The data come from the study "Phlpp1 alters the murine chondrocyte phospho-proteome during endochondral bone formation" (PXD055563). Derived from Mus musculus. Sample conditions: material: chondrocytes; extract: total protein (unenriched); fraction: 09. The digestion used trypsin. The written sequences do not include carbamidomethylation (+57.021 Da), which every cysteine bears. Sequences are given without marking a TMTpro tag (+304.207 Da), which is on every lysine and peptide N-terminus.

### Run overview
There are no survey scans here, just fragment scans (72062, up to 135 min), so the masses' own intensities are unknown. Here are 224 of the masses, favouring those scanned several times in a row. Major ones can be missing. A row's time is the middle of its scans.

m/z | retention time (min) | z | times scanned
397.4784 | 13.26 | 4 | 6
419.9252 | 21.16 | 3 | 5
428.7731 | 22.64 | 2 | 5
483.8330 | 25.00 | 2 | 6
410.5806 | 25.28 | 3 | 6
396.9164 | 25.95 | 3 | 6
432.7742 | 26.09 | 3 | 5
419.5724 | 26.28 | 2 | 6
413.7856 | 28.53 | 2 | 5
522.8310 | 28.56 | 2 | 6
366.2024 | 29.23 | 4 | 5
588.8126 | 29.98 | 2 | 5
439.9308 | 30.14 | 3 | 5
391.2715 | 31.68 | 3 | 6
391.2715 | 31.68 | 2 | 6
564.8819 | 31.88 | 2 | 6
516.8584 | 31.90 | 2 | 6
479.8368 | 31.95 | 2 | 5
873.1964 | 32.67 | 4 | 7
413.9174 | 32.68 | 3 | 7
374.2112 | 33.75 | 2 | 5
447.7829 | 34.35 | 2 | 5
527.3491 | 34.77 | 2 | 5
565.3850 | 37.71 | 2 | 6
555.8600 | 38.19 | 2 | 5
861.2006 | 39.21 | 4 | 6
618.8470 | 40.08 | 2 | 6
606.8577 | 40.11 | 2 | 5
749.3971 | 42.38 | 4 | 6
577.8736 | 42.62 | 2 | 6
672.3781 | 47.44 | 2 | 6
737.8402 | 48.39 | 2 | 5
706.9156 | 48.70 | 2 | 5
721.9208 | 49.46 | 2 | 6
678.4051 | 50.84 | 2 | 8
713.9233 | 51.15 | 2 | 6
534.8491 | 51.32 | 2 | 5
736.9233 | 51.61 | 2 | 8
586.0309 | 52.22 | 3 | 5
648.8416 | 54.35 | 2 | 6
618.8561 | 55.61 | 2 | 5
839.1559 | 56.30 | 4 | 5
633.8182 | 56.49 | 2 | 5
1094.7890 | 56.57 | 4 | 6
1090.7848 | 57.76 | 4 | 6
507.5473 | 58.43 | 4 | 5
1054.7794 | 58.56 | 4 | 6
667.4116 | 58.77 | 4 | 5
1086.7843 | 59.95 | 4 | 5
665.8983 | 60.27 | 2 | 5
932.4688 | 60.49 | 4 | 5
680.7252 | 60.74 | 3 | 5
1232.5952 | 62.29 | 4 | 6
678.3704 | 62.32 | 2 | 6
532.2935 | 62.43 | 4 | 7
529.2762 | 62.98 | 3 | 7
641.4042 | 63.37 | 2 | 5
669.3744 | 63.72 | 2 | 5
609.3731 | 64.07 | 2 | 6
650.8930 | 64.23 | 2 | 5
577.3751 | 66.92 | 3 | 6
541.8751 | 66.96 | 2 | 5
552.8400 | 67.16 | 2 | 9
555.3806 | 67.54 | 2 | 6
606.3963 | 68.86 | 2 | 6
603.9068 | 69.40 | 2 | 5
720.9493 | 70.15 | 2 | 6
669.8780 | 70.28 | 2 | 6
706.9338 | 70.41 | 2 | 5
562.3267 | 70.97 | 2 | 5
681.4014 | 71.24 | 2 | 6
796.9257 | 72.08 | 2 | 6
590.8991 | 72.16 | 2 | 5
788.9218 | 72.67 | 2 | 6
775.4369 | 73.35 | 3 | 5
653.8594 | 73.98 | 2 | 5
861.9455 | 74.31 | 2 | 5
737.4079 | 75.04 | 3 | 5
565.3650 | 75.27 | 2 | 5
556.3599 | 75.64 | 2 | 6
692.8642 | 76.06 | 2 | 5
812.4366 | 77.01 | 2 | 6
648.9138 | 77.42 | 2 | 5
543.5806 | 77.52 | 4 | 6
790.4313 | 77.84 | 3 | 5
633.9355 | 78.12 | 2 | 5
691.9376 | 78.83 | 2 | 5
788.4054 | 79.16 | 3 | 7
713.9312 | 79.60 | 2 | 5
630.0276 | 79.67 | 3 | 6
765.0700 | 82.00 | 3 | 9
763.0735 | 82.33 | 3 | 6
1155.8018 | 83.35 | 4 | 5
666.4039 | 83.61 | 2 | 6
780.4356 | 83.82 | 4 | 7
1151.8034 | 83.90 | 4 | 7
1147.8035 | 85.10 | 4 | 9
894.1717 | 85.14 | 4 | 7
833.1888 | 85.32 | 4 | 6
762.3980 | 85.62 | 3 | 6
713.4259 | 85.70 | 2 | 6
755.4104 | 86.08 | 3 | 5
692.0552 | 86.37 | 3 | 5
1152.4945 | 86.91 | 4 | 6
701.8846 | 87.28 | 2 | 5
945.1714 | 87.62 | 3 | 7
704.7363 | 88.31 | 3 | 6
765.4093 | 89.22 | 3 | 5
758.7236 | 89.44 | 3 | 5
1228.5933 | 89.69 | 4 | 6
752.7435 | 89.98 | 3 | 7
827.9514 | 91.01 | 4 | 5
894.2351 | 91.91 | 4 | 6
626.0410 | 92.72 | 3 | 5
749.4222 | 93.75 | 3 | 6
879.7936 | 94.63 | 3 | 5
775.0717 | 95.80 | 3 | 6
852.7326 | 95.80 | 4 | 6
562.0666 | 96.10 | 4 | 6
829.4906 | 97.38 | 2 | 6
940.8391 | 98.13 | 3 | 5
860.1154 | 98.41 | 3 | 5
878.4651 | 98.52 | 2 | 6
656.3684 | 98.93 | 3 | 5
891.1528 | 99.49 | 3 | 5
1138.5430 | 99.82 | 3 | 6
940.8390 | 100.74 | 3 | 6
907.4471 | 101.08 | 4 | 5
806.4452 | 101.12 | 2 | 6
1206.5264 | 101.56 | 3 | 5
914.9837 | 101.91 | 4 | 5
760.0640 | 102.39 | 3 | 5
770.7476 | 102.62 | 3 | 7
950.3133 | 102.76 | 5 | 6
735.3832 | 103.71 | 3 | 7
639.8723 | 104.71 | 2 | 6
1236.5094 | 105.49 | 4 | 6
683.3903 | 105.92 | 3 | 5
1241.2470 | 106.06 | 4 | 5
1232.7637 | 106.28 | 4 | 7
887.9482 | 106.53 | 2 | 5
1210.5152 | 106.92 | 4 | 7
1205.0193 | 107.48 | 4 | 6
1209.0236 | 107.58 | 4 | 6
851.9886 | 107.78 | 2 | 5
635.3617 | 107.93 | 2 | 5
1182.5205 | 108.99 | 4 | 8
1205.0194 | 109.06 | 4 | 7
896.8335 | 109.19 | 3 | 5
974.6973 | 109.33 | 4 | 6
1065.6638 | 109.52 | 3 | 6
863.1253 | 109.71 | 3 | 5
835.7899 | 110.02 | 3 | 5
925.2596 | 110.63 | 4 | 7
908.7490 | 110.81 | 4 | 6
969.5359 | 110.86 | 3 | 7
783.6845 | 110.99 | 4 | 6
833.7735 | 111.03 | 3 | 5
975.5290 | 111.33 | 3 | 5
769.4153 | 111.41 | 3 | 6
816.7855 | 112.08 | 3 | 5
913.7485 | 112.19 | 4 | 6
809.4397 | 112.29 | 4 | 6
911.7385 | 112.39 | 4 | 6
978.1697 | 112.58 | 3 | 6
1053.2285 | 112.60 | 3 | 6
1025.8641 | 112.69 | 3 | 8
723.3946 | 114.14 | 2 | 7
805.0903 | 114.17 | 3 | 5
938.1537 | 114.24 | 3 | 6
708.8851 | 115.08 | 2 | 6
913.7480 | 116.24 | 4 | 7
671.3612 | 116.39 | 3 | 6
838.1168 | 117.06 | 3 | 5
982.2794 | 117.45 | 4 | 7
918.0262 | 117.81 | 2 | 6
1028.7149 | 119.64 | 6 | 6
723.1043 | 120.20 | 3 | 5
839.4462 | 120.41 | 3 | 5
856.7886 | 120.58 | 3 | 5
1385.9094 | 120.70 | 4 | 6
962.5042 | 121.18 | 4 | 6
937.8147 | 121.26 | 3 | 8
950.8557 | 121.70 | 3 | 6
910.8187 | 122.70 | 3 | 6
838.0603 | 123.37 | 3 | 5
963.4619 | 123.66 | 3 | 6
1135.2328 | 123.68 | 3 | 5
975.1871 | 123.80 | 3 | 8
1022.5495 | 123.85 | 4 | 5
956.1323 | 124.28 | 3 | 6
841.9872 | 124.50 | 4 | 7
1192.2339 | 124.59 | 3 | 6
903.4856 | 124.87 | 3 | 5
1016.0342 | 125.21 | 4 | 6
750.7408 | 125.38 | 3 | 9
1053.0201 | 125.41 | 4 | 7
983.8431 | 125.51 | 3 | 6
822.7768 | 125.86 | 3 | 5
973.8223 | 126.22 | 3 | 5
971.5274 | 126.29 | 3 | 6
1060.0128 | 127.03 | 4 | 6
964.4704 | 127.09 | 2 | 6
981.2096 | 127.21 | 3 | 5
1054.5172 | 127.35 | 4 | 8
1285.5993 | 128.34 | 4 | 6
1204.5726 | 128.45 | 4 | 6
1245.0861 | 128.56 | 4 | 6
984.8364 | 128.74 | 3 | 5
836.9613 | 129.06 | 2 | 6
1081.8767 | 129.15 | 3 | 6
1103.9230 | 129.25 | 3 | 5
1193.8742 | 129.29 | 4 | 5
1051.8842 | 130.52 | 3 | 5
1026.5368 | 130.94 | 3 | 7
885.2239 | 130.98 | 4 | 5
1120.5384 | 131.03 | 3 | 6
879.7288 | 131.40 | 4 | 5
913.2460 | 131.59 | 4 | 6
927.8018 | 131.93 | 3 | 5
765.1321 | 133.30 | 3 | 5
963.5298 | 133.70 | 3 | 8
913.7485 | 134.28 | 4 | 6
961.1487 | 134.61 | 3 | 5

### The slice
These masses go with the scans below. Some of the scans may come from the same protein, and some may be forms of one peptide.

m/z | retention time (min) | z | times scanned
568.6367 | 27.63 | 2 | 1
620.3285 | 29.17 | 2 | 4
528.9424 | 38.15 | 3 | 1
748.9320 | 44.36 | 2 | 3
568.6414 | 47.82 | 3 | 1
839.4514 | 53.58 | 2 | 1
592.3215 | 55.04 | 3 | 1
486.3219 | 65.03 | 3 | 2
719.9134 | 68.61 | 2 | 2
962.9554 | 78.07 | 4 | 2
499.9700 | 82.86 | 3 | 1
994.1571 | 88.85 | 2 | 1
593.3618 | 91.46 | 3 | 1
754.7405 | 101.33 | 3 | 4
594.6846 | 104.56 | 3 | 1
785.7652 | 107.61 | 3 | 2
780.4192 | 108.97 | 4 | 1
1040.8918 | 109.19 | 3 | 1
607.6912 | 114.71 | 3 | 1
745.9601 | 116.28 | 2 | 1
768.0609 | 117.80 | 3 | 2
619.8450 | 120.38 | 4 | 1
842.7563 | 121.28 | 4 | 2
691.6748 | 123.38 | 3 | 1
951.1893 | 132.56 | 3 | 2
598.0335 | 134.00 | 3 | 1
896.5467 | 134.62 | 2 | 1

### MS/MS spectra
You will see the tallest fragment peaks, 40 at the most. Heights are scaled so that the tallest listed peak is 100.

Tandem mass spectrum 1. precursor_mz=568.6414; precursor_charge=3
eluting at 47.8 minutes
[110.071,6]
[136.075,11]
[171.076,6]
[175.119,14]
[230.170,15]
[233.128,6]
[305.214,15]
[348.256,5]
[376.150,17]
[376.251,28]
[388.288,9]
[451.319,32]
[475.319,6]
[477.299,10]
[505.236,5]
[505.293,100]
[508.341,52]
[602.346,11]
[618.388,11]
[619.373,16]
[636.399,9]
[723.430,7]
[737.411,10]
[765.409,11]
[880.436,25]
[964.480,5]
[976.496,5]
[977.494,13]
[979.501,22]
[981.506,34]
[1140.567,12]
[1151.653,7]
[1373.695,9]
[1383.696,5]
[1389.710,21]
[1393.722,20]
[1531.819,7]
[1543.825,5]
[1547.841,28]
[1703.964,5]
Sequence: AEPYDTSQGK [firm, 99%]
Protein: Serine/threonine-protein kinase tousled-like 2 (Tlk2, O55047)
Labelled peaks: 136.075 -> Y immonium, 305.214 -> intact tag, 348.256 -> a1, 376.150 -> int(PYD), 376.251 -> b1, 451.319 -> y1, 477.299 -> a2, 505.293 -> b2, 508.341 -> y2, 602.346 -> b3, 618.388 -> y3-18, 619.373 -> y3-17, 636.399 -> y3, 723.430 -> y4, 737.411 -> a4, 765.409 -> b4, 880.436 -> b5

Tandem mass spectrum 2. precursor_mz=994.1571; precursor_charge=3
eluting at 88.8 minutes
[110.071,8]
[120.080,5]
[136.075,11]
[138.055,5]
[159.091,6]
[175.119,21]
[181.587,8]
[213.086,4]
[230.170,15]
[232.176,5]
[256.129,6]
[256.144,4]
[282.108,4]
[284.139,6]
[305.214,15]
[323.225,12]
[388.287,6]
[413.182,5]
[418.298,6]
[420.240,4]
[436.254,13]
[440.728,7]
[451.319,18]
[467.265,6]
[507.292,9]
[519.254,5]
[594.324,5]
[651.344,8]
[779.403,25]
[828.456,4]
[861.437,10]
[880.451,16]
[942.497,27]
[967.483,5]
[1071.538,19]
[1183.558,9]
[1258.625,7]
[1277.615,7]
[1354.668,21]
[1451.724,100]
Sequence: MASGQTSSETATAPPWEGGPVLSAADR isolated at M+2 [firm, 99%]
Protein: WASH complex subunit 2 (Washc2, Q6PGL7)
Labelled peaks: 159.091 -> W immonium, 175.119 -> y1, 256.144 -> int(PW-28), 284.139 -> int(PW), 305.214 -> intact tag, 413.182 -> int(PWE), 436.254 -> b1, 507.292 -> b2, 519.254 -> y5, 594.324 -> b3, 651.344 -> b4, 779.403 -> b5, 828.456 -> y8, 880.451 -> b6, 942.497 -> y10, 967.483 -> b7, 1071.538 -> y11, 1183.558 -> b9, 1354.668 -> y13, 1451.724 -> y14

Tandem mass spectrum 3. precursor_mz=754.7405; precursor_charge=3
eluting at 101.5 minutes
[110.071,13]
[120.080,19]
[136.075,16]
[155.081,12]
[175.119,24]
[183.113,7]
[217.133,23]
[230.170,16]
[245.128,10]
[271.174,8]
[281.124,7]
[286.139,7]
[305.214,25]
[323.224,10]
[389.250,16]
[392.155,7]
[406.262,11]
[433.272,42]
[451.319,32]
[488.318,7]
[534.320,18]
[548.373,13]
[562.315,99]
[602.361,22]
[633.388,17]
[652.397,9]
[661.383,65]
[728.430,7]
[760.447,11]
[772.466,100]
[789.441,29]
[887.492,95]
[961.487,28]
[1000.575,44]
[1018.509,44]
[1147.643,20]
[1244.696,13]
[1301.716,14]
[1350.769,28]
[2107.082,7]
Sequence: QEVQGDGPFLDGINVTIR [firm, 99%]
Protein: Ubiquitin-protein ligase E3C (Ube3c, Q80U95)
Labelled peaks: 120.080 -> F immonium, 155.081 -> int(GP), 175.119 -> y1, 217.133 -> int(PF-28), 245.128 -> int(PF), 271.174 -> y2-17, 286.139 -> int(LDG), 305.214 -> intact tag, 389.250 -> y3, 433.272 -> b1, 488.318 -> y4, 534.320 -> a2, 562.315 -> b2, 602.361 -> y5, 633.388 -> a3, 661.383 -> b3, 772.466 -> y7, 789.441 -> b4, 887.492 -> y8, 961.487 -> b6, 1000.575 -> y9, 1018.509 -> b7, 1147.643 -> y10, 1244.696 -> y11, 1301.716 -> y12

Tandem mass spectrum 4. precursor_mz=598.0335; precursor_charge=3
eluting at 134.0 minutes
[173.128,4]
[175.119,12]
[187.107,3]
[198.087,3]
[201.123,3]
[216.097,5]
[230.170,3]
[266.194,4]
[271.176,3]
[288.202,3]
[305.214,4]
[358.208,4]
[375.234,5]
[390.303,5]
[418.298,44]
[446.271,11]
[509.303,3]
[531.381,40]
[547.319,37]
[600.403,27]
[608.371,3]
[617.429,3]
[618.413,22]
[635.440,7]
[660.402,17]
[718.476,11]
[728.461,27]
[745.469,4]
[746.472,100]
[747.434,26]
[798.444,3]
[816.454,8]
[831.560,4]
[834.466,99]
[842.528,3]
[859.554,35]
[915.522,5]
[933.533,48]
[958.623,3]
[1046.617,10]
Sequence: LISQIVSSITASLR [firm, 99%]
Protein: Tubulin alpha-1B chain (Tuba1b, P05213) (or a close relative)
Labelled peaks: 173.128 -> int(IS-28), 175.119 -> y1, 187.107 -> int(VS), 198.087 -> int(SQ-18), 201.123 -> int(IS), 216.097 -> int(SQ), 271.176 -> y2-17, 288.202 -> y2, 305.214 -> intact tag, 358.208 -> y3-17, 375.234 -> y3, 390.303 -> a1, 418.298 -> b1, 446.271 -> y4, 531.381 -> b2, 547.319 -> y5, 600.403 -> b3-18, 618.413 -> b3, 660.402 -> y6, 718.476 -> a4, 728.461 -> b4-18, 746.472 -> b4, 747.434 -> y7, 816.454 -> y8-18, 831.560 -> a5, 834.466 -> y8, 842.528 -> b5-17, 859.554 -> b5, 915.522 -> y9-18, 933.533 -> y9, 958.623 -> b6, 1046.617 -> y10

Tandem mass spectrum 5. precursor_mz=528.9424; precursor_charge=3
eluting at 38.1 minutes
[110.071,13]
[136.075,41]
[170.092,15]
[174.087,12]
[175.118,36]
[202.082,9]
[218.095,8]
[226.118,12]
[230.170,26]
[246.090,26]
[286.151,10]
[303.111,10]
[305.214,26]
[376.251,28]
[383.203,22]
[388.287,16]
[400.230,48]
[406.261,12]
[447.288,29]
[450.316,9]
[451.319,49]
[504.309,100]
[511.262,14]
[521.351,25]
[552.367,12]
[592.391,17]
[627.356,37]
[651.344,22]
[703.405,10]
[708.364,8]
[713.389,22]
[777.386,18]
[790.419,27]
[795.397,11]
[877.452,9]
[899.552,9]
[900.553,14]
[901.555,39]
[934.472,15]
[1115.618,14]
Sequence: AAGM(ox)GSYVQPQR [firm, 99%]
Protein: Zinc finger protein 593 (Znf593, Q9DB42)
Labelled peaks: 136.075 -> Y immonium, 175.118 -> y1, 226.118 -> int(QP), 286.151 -> y2-17, 305.214 -> intact tag, 376.251 -> b1, 383.203 -> y3-17, 400.230 -> y3, 447.288 -> b2, 504.309 -> b3, 511.262 -> y4-17, 627.356 -> y5, 651.344 -> b4, 708.364 -> b5, 777.386 -> b6-18, 790.419 -> y6, 795.397 -> b6, 877.452 -> y7, 934.472 -> y8

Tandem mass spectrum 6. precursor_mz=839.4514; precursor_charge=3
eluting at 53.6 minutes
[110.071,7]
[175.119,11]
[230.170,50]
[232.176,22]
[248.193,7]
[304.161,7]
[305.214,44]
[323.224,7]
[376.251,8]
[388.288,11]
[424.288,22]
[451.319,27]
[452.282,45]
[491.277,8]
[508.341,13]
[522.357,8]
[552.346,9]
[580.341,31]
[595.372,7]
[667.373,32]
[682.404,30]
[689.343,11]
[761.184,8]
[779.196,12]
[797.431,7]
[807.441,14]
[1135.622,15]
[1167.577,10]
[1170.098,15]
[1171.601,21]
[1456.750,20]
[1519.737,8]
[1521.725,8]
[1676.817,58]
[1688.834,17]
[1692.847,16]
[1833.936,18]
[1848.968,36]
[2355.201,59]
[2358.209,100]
Sequence: unidentified

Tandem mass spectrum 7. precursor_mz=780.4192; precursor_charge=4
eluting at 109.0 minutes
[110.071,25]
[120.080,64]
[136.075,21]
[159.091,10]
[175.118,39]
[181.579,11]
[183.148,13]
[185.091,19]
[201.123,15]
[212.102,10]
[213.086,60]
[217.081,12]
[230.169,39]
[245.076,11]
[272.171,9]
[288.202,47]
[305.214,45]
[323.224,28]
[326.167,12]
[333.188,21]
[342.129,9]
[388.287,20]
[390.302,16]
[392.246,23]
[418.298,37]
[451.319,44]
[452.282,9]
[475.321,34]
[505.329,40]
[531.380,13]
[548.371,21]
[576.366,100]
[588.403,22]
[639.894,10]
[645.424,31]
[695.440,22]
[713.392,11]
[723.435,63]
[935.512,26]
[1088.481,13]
Sequence: SLAFPDLSEGSSTEDLFQSVKPR [good, 90%]
Protein: WASH complex subunit 2 (Washc2, Q6PGL7)
Labelled peaks: 120.080 -> F immonium, 175.118 -> y1, 272.171 -> y2, 305.214 -> intact tag, 392.246 -> b1, 505.329 -> b2, 548.371 -> a3, 576.366 -> b3, 639.894 -> y8(2+), 695.440 -> a4, 723.435 -> b4, 935.512 -> b6

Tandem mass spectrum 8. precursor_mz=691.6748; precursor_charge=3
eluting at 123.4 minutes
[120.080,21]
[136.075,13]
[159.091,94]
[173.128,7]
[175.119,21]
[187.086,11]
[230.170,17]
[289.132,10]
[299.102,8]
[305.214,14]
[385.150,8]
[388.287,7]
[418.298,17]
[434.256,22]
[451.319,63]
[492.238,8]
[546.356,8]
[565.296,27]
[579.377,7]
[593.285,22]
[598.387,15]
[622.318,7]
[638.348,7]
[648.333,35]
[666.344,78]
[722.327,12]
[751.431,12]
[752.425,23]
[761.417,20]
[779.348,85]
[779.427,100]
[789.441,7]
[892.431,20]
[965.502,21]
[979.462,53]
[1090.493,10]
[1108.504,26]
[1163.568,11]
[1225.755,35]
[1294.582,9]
Sequence: EMTLWESLGETWMR [firm, 99%]
Protein: Epidermal growth factor receptor kinase substrate 8-like protein 2 (Eps8l2, Q99K30)
Labelled peaks: 159.091 -> W immonium, 175.119 -> y1, 289.132 -> y2-17, 305.214 -> intact tag, 434.256 -> b1, 492.238 -> y3, 565.296 -> b2, 593.285 -> y4, 638.348 -> a3, 648.333 -> b3-18, 666.344 -> b3, 722.327 -> y5, 751.431 -> a4, 761.417 -> b4-18, 779.348 -> y6, 779.427 -> b4, 892.431 -> y7, 965.502 -> b5, 979.462 -> y8, 1090.493 -> y9-18, 1108.504 -> y9, 1163.568 -> b7-18, 1294.582 -> y10

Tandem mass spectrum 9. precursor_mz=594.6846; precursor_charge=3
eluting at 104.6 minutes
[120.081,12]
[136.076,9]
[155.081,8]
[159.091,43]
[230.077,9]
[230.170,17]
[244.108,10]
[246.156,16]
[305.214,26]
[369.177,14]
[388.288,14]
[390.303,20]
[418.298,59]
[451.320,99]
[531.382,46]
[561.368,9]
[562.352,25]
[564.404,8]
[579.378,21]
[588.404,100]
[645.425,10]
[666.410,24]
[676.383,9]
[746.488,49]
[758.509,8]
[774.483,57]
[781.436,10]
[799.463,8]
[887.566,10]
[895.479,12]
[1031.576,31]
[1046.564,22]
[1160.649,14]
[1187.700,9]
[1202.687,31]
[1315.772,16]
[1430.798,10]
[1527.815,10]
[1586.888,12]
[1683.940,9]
Sequence: LIGWLNDSQK [firm, 99%]
Protein: E3 ubiquitin-protein ligase listerin (Ltn1, Q6A009)
Labelled peaks: 159.091 -> W immonium, 230.077 -> int(ND), 244.108 -> int(GW), 305.214 -> intact tag, 390.303 -> a1, 418.298 -> b1, 451.320 -> y1, 531.382 -> b2, 561.368 -> y2-18, 562.352 -> y2-17, 579.378 -> y2, 588.404 -> b3, 666.410 -> y3, 746.488 -> a4, 774.483 -> b4, 781.436 -> y4, 887.566 -> b5, 895.479 -> y5

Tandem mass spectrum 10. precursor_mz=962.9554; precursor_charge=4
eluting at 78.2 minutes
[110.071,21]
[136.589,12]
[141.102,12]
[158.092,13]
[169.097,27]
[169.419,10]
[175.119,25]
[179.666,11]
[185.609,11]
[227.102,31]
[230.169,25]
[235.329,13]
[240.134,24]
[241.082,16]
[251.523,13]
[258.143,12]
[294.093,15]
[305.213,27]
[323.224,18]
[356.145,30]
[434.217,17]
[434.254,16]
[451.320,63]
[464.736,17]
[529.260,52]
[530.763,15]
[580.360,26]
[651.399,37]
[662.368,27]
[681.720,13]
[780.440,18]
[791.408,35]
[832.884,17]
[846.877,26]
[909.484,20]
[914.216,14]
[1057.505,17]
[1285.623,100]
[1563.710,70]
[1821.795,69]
Sequence: ELDEHELDYDEEVPEEPAPAAQEEEAEK [firm, 99%]
Protein: Zinc finger CCCH domain-containing protein 18 (Zc3h18, Q0P678)
Labelled peaks: 110.071 -> H immonium, 141.102 -> int(PA-28), 169.097 -> int(PA), 227.102 -> int(PE), 240.134 -> int(APA), 305.213 -> intact tag, 356.145 -> int(PEE), 434.254 -> b1, 451.320 -> y1, 464.736 -> b5(2+), 529.260 -> b6(2+), 580.360 -> y2, 651.399 -> y3, 662.368 -> b3, 780.440 -> y4, 791.408 -> b4, 846.877 -> b11(2+), 909.484 -> y5, 1057.505 -> b6, 1285.623 -> b8, 1563.710 -> b10, 1821.795 -> b12

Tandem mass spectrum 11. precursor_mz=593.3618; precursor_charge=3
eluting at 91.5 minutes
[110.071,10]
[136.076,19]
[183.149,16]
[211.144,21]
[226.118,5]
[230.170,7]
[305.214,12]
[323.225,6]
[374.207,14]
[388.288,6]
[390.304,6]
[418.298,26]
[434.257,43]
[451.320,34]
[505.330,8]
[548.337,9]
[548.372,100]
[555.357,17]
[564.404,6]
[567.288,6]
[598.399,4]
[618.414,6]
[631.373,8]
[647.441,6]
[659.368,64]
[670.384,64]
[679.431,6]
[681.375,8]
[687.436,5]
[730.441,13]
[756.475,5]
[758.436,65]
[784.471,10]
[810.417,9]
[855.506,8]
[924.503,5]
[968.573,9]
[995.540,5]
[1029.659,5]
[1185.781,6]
Sequence: EPQVPLYVPK [firm, 99%]
Protein: Epidermal growth factor receptor kinase substrate 8-like protein 2 (Eps8l2, Q99K30)
Labelled peaks: 136.076 -> Y immonium, 183.149 -> int(PL-28), 211.144 -> int(PL), 226.118 -> int(PQ), 305.214 -> intact tag, 374.207 -> int(PLY), 434.257 -> b1, 451.320 -> y1, 548.372 -> y2, 631.373 -> a3, 647.441 -> y3, 659.368 -> b3, 730.441 -> a4, 758.436 -> b4, 968.573 -> b6

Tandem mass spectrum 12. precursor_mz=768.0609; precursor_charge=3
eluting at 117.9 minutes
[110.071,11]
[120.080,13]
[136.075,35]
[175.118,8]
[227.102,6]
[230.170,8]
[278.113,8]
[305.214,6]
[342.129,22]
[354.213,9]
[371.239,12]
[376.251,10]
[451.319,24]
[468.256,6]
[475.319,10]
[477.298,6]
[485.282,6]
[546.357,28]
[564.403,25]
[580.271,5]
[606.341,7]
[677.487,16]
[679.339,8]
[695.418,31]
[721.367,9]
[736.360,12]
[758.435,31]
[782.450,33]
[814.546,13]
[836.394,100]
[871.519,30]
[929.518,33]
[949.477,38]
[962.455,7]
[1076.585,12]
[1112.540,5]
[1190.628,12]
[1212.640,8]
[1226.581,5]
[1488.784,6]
Sequence: ATEN(deam)DIYNFFSPLNPVR [firm, 99%]
Protein: Heterogeneous nuclear ribonucleoprotein F (Hnrnpf, Q9Z2X1) (or a close relative)
Labelled peaks: 120.080 -> F immonium, 136.075 -> Y immonium, 175.118 -> y1, 278.113 -> int(YN), 305.214 -> intact tag, 354.213 -> y3-17, 371.239 -> y3, 376.251 -> b1, 468.256 -> y4-17, 477.298 -> b2, 485.282 -> y4, 606.341 -> b3, 695.418 -> y6, 721.367 -> b4, 782.450 -> y7, 836.394 -> b5, 929.518 -> y8, 949.477 -> b6, 1076.585 -> y9, 1112.540 -> b7, 1190.628 -> y10, 1226.581 -> b8

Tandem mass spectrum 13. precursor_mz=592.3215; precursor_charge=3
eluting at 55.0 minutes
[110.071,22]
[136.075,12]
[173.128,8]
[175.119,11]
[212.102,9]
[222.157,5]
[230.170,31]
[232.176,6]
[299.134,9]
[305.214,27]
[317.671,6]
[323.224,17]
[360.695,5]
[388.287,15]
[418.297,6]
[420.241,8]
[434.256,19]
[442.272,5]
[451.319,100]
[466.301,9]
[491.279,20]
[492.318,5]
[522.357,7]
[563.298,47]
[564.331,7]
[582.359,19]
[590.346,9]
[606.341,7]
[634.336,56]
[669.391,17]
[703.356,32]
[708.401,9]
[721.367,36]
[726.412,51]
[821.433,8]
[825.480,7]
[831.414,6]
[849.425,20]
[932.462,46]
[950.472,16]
Sequence: EEASQTVGSMK [firm, 99%]
Protein: Protein PML (Pml, Q60953)
Labelled peaks: 305.214 -> intact tag, 434.256 -> b1, 451.319 -> y1, 563.298 -> b2, 582.359 -> y2, 606.341 -> a3, 634.336 -> b3, 669.391 -> y3, 703.356 -> b4-18, 708.401 -> y4-18, 721.367 -> b4, 726.412 -> y4, 821.433 -> a5, 825.480 -> y5, 831.414 -> b5-18, 849.425 -> b5, 932.462 -> b6-18, 950.472 -> b6

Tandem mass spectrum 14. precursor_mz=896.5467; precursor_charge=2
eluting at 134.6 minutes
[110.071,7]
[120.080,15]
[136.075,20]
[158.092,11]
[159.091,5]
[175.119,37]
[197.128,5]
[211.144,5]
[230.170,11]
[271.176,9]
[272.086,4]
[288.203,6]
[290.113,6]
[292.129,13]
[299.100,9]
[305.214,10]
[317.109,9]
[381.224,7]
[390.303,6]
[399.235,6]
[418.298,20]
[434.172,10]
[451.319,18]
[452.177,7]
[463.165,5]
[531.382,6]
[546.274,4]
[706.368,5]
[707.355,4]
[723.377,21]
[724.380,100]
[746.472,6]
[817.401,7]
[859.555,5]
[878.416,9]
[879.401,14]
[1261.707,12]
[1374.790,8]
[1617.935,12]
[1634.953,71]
The same neutral mass as scan 4, in a different charge state. Recurring here: that scan's b1, b2, b4, b5, y1 and y2.
Sequence: LISQIVSSITASLR [good, 90%]
Protein: Tubulin alpha-1B chain (Tuba1b, P05213) (or a close relative)
Labelled peaks: 158.092 -> y1-17, 175.119 -> y1, 271.176 -> y2-17, 288.203 -> y2, 305.214 -> intact tag, 390.303 -> a1, 418.298 -> b1, 531.382 -> b2, 746.472 -> b4, 859.555 -> b5, 1261.707 -> y12, 1374.790 -> y13

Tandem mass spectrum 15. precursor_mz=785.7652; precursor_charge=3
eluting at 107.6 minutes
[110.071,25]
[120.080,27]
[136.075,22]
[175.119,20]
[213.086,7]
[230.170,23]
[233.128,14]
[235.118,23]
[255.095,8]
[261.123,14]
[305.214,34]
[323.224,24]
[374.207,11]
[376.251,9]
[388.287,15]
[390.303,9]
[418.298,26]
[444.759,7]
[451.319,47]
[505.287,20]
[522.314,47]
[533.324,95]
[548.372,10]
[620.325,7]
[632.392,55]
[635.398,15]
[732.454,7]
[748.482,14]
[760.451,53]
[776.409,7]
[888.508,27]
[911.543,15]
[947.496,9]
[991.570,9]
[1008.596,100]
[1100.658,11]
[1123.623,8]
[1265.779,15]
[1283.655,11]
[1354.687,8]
Sequence: IDVQQLACDPYLLPHIR [firm, 99%]
Protein: Serine/threonine-protein kinase tousled-like 2 (Tlk2, O55047)
Labelled peaks: 110.071 -> H immonium, 136.075 -> Y immonium, 175.119 -> y1, 213.086 -> int(DP), 233.128 -> int(PY-28), 235.118 -> int(PH), 261.123 -> int(PY), 305.214 -> intact tag, 374.207 -> int(PYL), 390.303 -> a1, 418.298 -> b1, 505.287 -> y4-17, 522.314 -> y4, 533.324 -> b2, 632.392 -> b3, 635.398 -> y5, 732.454 -> a4, 748.482 -> y6, 760.451 -> b4, 888.508 -> b5, 911.543 -> y7, 991.570 -> y8-17, 1008.596 -> y8, 1123.623 -> y9, 1283.655 -> y10, 1354.687 -> y11

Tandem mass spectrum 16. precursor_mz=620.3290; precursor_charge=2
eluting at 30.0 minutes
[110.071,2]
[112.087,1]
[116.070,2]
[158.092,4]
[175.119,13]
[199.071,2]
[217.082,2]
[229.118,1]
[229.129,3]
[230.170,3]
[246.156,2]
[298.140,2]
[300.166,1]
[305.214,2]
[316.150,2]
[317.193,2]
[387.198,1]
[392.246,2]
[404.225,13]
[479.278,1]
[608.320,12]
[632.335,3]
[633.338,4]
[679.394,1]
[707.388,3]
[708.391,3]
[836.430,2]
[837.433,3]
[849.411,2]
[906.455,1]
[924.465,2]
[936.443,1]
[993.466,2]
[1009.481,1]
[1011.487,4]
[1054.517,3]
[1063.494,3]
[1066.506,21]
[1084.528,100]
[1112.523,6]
Sequence: SSEVESAAR [firm, 99%]
Protein: Probable RNA polymerase II nuclear localization protein SLC7A6OS (Slc7a6os, Q7TPE5)
Labelled peaks: 112.087 -> R-17 immonium, 158.092 -> y1-17, 175.119 -> y1, 229.129 -> y2-17, 246.156 -> y2, 298.140 -> int(SEV-18), 300.166 -> y3-17, 305.214 -> intact tag, 316.150 -> int(SEV), 317.193 -> y3, 387.198 -> y4-17, 392.246 -> b1, 404.225 -> y4, 479.278 -> b2, 608.320 -> b3, 632.335 -> y6, 679.394 -> a4, 707.388 -> b4, 836.430 -> b5

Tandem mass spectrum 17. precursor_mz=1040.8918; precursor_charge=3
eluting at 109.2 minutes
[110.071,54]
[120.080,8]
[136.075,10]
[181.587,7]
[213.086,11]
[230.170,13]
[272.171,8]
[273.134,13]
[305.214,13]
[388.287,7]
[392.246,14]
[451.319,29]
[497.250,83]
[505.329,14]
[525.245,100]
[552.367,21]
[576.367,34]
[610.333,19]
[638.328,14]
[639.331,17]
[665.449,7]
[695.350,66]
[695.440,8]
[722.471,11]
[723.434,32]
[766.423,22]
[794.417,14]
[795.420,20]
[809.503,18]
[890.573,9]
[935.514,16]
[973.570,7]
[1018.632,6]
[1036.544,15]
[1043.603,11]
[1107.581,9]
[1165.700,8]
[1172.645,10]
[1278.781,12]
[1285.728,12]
Sequence: SLAFPDLSEGSSTEDLFQSVKPR isolated at M+2 [good, 90%]
Protein: WASH complex subunit 2 (Washc2, Q6PGL7)
Labelled peaks: 120.080 -> F immonium, 272.171 -> y2, 305.214 -> intact tag, 392.246 -> b1, 505.329 -> b2, 576.367 -> b3, 695.440 -> a4, 723.434 -> b4, 890.573 -> y5, 935.514 -> b6, 1018.632 -> y6, 1165.700 -> y7, 1278.781 -> y8

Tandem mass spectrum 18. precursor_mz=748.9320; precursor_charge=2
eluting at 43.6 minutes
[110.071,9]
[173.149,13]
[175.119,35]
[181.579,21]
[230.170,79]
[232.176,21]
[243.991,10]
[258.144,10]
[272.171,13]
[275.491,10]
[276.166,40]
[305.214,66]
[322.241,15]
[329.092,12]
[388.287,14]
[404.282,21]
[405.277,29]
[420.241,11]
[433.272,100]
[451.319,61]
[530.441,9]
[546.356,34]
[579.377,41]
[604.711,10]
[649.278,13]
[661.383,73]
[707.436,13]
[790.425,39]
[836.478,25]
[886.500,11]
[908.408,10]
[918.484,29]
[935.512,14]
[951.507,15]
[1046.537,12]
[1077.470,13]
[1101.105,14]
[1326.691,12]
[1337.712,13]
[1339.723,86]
Sequence: QIDEQQK [firm, 99%]
Protein: Serine/threonine-protein kinase tousled-like 2 (Tlk2, O55047)
Labelled peaks: 305.214 -> intact tag, 405.277 -> a1, 433.272 -> b1, 451.319 -> y1, 546.356 -> b2, 579.377 -> y2, 661.383 -> b3, 707.436 -> y3, 790.425 -> b4, 836.478 -> y4, 918.484 -> b5, 951.507 -> y5, 1046.537 -> b6

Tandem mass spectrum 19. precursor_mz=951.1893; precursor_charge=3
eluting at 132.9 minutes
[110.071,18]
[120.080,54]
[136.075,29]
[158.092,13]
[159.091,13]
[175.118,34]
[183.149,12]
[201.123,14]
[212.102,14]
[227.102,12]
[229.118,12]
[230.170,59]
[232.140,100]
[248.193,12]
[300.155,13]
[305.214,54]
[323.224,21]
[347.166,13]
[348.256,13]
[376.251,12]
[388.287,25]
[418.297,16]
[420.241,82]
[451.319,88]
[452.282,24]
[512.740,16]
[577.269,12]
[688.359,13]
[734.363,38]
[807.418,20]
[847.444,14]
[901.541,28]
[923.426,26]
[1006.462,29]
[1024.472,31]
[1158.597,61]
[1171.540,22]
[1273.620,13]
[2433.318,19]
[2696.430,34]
Sequence: N(deam)ANELSVLKDEVLEVLEDGR [good, 90%]
Protein: Epidermal growth factor receptor kinase substrate 8-like protein 2 (Eps8l2, Q99K30)
Labelled peaks: 158.092 -> y1-17, 175.118 -> y1, 232.140 -> y2, 305.214 -> intact tag, 347.166 -> y3, 420.241 -> b1, 688.359 -> y6, 734.363 -> b4, 847.444 -> b5, 1158.597 -> y10, 1273.620 -> y11

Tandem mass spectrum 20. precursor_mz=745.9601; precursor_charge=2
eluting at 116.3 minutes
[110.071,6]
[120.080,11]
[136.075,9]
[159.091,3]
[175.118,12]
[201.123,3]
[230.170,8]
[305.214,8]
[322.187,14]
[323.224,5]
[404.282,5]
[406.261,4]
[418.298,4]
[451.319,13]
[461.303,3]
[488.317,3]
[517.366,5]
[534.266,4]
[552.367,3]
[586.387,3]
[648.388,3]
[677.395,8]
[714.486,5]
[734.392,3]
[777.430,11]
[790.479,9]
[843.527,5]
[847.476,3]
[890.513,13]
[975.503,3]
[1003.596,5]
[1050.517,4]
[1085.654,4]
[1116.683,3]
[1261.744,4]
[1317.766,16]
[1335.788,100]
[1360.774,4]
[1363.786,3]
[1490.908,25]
Sequence: TLEELILLSR [firm, 99%]
Protein: Ubiquitin-protein ligase E3C (Ube3c, Q80U95)
Labelled peaks: 175.118 -> y1, 305.214 -> intact tag, 406.261 -> b1, 488.317 -> y4, 648.388 -> b3, 714.486 -> y6, 777.430 -> b4, 843.527 -> y7, 890.513 -> b5, 1003.596 -> b6, 1085.654 -> y9, 1116.683 -> b7, 1490.908 -> prec

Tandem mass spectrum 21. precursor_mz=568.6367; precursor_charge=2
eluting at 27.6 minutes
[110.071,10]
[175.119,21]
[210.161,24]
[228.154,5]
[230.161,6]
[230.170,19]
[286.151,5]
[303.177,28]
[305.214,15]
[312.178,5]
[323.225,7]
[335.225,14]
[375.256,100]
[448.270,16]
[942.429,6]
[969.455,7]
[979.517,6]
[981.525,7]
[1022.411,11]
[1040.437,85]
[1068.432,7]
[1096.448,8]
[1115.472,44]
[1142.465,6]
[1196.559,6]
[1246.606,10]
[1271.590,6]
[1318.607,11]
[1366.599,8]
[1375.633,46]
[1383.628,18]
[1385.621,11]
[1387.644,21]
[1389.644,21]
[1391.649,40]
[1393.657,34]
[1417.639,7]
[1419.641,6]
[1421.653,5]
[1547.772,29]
Sequence: no peptide assigned

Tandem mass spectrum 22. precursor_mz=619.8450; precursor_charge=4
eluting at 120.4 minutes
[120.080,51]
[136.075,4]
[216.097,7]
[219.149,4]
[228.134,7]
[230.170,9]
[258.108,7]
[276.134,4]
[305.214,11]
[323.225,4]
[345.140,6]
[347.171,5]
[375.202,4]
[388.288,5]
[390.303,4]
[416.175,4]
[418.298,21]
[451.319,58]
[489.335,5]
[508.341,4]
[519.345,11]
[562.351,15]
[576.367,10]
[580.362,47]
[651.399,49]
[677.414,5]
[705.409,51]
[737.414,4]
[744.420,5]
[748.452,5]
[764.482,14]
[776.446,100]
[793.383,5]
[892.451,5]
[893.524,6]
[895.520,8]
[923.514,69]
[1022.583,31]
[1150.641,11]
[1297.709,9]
Sequence: ITGEAFVQFASQELAEK [firm, 99%]
Protein: Heterogeneous nuclear ribonucleoprotein F (Hnrnpf, Q9Z2X1)
Labelled peaks: 120.080 -> F immonium, 216.097 -> int(SQ), 228.134 -> int(VQ), 258.108 -> int(QE), 276.134 -> int(QF), 305.214 -> intact tag, 345.140 -> int(SQE), 347.171 -> int(QFA), 375.202 -> int(FVQ), 390.303 -> a1, 416.175 -> int(ASQE), 418.298 -> b1, 451.319 -> y1, 519.345 -> b2, 562.351 -> y2-18, 576.367 -> b3, 580.362 -> y2, 651.399 -> y3, 677.414 -> a4, 705.409 -> b4, 748.452 -> a5, 764.482 -> y4, 776.446 -> b5, 893.524 -> y5, 895.520 -> a6, 923.514 -> b6, 1022.583 -> b7, 1150.641 -> b8, 1297.709 -> b9

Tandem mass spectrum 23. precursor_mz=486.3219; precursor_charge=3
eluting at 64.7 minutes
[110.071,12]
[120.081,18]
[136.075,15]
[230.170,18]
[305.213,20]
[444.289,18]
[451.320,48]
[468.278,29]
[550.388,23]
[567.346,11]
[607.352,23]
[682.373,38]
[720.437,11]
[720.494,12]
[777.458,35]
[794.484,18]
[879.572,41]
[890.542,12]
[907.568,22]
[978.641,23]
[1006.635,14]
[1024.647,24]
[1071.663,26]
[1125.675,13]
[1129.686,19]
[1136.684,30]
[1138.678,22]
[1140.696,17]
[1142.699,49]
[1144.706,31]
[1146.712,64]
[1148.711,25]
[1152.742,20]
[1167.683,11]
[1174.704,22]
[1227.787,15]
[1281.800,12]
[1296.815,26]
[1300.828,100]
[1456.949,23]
Sequence: RYIGIVK [firm, 99%]
Protein: Heterogeneous nuclear ribonucleoprotein F (Hnrnpf, Q9Z2X1)
Labelled peaks: 136.075 -> Y immonium, 305.213 -> intact tag, 451.320 -> y1, 550.388 -> y2, 607.352 -> b2-17, 720.437 -> b3-17, 720.494 -> y4, 777.458 -> b4-17, 794.484 -> b4, 879.572 -> a5, 890.542 -> b5-17, 907.568 -> b5, 978.641 -> a6, 1006.635 -> b6, 1456.949 -> prec

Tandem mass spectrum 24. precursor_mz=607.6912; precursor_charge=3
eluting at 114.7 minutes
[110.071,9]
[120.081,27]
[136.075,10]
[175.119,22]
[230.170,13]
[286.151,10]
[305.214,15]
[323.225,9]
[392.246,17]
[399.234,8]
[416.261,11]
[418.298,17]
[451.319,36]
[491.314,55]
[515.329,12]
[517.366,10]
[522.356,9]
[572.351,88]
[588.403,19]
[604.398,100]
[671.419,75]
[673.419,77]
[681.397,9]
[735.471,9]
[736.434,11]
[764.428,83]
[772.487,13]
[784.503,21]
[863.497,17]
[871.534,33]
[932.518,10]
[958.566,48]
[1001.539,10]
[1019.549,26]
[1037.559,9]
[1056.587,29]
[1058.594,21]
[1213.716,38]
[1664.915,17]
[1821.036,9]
Sequence: SVLCVSSLVGVLQR [firm, 99%]
Protein: E3 ubiquitin-protein ligase listerin (Ltn1, Q6A009)
Labelled peaks: 175.119 -> y1, 286.151 -> y2-17, 305.214 -> intact tag, 392.246 -> b1, 399.234 -> y3-17, 416.261 -> y3, 491.314 -> b2, 515.329 -> y4, 572.351 -> y5, 604.398 -> b3, 671.419 -> y6, 736.434 -> a4, 764.428 -> b4, 784.503 -> y7, 863.497 -> b5, 871.534 -> y8, 932.518 -> b6-18, 958.566 -> y9, 1019.549 -> b7-18, 1037.559 -> b7

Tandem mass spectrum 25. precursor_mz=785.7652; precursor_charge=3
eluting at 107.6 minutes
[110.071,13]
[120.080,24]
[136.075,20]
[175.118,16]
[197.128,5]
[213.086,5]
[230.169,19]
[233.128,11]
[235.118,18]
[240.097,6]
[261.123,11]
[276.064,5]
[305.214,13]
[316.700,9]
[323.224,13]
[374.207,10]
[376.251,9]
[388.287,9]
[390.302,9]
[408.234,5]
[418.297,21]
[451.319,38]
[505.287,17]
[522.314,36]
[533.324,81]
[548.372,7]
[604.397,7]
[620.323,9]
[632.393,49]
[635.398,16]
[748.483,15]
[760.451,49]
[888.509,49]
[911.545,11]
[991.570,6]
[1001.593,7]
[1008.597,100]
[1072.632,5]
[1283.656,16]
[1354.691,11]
Same precursor as scan 15 and at about the same time. Recurring here: that scan's y1, y4, y5, y6, y7, y8, y10 and y11.
Sequence: IDVQQLACDPYLLPHIR [firm, 99%]
Protein: Serine/threonine-protein kinase tousled-like 2 (Tlk2, O55047)
Labelled peaks: 110.071 -> H immonium, 136.075 -> Y immonium, 175.118 -> y1, 213.086 -> int(DP), 233.128 -> int(PY-28), 235.118 -> int(PH), 261.123 -> int(PY), 276.064 -> int(CD), 305.214 -> intact tag, 374.207 -> int(PYL), 390.302 -> a1, 408.234 -> y3-17, 418.297 -> b1, 505.287 -> y4-17, 522.314 -> y4, 533.324 -> b2, 604.397 -> a3, 632.393 -> b3, 635.398 -> y5, 748.483 -> y6, 760.451 -> b4, 888.509 -> b5, 911.545 -> y7, 991.570 -> y8-17, 1001.593 -> b6, 1008.597 -> y8, 1072.632 -> b7, 1283.656 -> y10, 1354.691 -> y11

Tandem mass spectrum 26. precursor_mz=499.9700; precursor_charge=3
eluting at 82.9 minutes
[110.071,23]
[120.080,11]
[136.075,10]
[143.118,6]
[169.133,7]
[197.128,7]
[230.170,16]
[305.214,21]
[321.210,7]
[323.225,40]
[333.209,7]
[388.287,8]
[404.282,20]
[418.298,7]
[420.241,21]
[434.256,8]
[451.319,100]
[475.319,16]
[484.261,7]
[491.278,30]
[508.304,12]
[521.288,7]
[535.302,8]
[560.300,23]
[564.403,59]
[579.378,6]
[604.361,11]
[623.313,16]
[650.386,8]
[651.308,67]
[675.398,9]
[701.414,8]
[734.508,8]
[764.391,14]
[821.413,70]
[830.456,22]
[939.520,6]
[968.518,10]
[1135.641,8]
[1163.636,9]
Sequence: DACLGIIK [firm, 99%]
Protein: Ubiquitin-protein ligase E3C (Ube3c, Q80U95)
Labelled peaks: 305.214 -> intact tag, 420.241 -> b1, 451.319 -> y1, 491.278 -> b2, 564.403 -> y2, 623.313 -> a3, 651.308 -> b3, 734.508 -> y4, 764.391 -> b4, 821.413 -> b5

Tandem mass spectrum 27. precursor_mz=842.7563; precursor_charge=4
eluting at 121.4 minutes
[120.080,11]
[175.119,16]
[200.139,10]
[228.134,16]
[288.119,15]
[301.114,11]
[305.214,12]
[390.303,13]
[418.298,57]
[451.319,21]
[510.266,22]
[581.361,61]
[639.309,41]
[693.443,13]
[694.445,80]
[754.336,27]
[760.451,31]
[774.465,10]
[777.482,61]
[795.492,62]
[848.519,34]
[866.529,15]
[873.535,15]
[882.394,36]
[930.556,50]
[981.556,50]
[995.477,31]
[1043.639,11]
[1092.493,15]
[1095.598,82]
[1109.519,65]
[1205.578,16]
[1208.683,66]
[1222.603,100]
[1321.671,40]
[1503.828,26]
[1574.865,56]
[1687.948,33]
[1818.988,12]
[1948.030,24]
Sequence: IVENLGILTGPQLFSLNKEELK [good, 90%]
Protein: Epidermal growth factor receptor kinase substrate 8-like protein 2 (Eps8l2, Q99K30)
Labelled peaks: 120.080 -> F immonium, 305.214 -> intact tag, 390.303 -> a1, 418.298 -> b1, 451.319 -> y1, 693.443 -> y3, 760.451 -> b4, 873.535 -> b5, 930.556 -> b6, 1043.639 -> b7

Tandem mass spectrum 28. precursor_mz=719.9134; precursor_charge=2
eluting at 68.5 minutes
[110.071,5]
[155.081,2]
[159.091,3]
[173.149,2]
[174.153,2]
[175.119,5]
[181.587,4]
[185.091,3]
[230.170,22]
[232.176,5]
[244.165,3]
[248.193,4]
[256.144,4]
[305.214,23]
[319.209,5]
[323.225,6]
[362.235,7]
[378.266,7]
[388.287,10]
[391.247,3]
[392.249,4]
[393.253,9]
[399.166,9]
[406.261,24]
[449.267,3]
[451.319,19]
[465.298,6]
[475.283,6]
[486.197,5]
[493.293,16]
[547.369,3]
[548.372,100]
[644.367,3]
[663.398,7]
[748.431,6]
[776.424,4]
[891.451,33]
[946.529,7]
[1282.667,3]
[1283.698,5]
Sequence: TSPWDPK [firm, 98%]
Protein: Pre-rRNA-processing protein TSR1 homolog (Tsr1, Q5SWD9)
Labelled peaks: 159.091 -> W immonium, 185.091 -> int(SP), 305.214 -> intact tag, 378.266 -> a1, 399.166 -> int(PWD), 406.261 -> b1, 451.319 -> y1, 465.298 -> a2, 475.283 -> b2-18, 486.197 -> int(SPWD), 493.293 -> b2, 548.372 -> y2, 663.398 -> y3, 748.431 -> a4, 776.424 -> b4, 891.451 -> b5, 946.529 -> y5

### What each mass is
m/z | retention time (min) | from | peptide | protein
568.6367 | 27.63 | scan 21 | unlabelled | -
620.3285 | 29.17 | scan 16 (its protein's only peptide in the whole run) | SSEVESAAR | Slc7a6os (rests on one peptide)
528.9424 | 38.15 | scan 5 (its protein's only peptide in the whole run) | AAGM(ox)GSYVQPQR | Znf593 (rests on one peptide)
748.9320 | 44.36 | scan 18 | QIDEQQK | Tlk2
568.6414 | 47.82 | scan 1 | AEPYDTSQGK | Tlk2
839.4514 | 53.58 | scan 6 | unlabelled | -
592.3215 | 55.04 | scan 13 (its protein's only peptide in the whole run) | EEASQTVGSMK | Pml (rests on one peptide)
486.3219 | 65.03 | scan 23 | RYIGIVK | Hnrnpf
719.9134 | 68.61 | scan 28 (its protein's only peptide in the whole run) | TSPWDPK | Tsr1 (rests on one peptide)
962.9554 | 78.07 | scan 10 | ELDEHELDYDEEVPEEPAPAAQEEEAEK | Zc3h18
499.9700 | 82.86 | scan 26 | DACLGIIK | Ube3c
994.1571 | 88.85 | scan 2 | MASGQTSSETATAPPWEGGPVLSAADR isolated at M+2 | Washc2
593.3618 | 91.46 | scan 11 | EPQVPLYVPK | Eps8l2
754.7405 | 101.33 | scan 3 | QEVQGDGPFLDGINVTIR | Ube3c
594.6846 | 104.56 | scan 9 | LIGWLNDSQK | Ltn1
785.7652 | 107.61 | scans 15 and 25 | IDVQQLACDPYLLPHIR | Tlk2
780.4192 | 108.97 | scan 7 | SLAFPDLSEGSSTEDLFQSVKPR | Washc2
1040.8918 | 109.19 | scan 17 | SLAFPDLSEGSSTEDLFQSVKPR isolated at M+2 | Washc2
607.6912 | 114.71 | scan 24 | SVLCVSSLVGVLQR | Ltn1
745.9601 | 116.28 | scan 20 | TLEELILLSR | Ube3c
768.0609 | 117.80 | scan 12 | ATEN(deam)DIYNFFSPLNPVR | Hnrnpf (or a close relative)
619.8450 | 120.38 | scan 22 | ITGEAFVQFASQELAEK | Hnrnpf
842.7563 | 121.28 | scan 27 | IVENLGILTGPQLFSLNKEELK | Eps8l2
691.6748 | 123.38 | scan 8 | EMTLWESLGETWMR | Eps8l2
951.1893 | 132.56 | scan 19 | N(deam)ANELSVLKDEVLEVLEDGR | Eps8l2
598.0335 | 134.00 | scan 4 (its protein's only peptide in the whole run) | LISQIVSSITASLR | Tuba1b (or a close relative) (rests on one peptide)
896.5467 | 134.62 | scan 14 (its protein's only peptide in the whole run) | LISQIVSSITASLR | Tuba1b (or a close relative) (rests on one peptide)

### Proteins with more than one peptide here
- Scans 1, 15, 18 and 25: 3 peptides of Serine/threonine-protein kinase tousled-like 2 (Tlk2, O55047). These scans cover residues 67-76, 216-222 and 676-692 of its 718 residues.
- Scans 2, 7 and 17: 2 peptides of WASH complex subunit 2 (Washc2, Q6PGL7). These scans cover residues 1082-1108 and 1162-1184 of its 1334 residues.
- Scans 3, 20 and 26: 3 peptides of Ubiquitin-protein ligase E3C (Ube3c, Q80U95). These scans cover residues 538-547, 551-558 and 711-728 of its 1083 residues.
- Scans 8, 11, 19 and 27: 4 peptides of Epidermal growth factor receptor kinase substrate 8-like protein 2 (Eps8l2, Q99K30). These scans cover residues 391-404, 412-421, 510-529 and 649-670 of its 729 residues.
- Scans 9 and 24: 2 peptides of E3 ubiquitin-protein ligase listerin (Ltn1, Q6A009). These scans cover residues 511-524 and 666-675 of its 1767 residues.
- Scans 12, 22 and 23: 3 peptides of Heterogeneous nuclear ribonucleoprotein F (Hnrnpf, Q9Z2X1). These scans cover residues 151-167, 218-224 and 300-316 of its 415 residues. 1 of the peptides could also come from a close relative.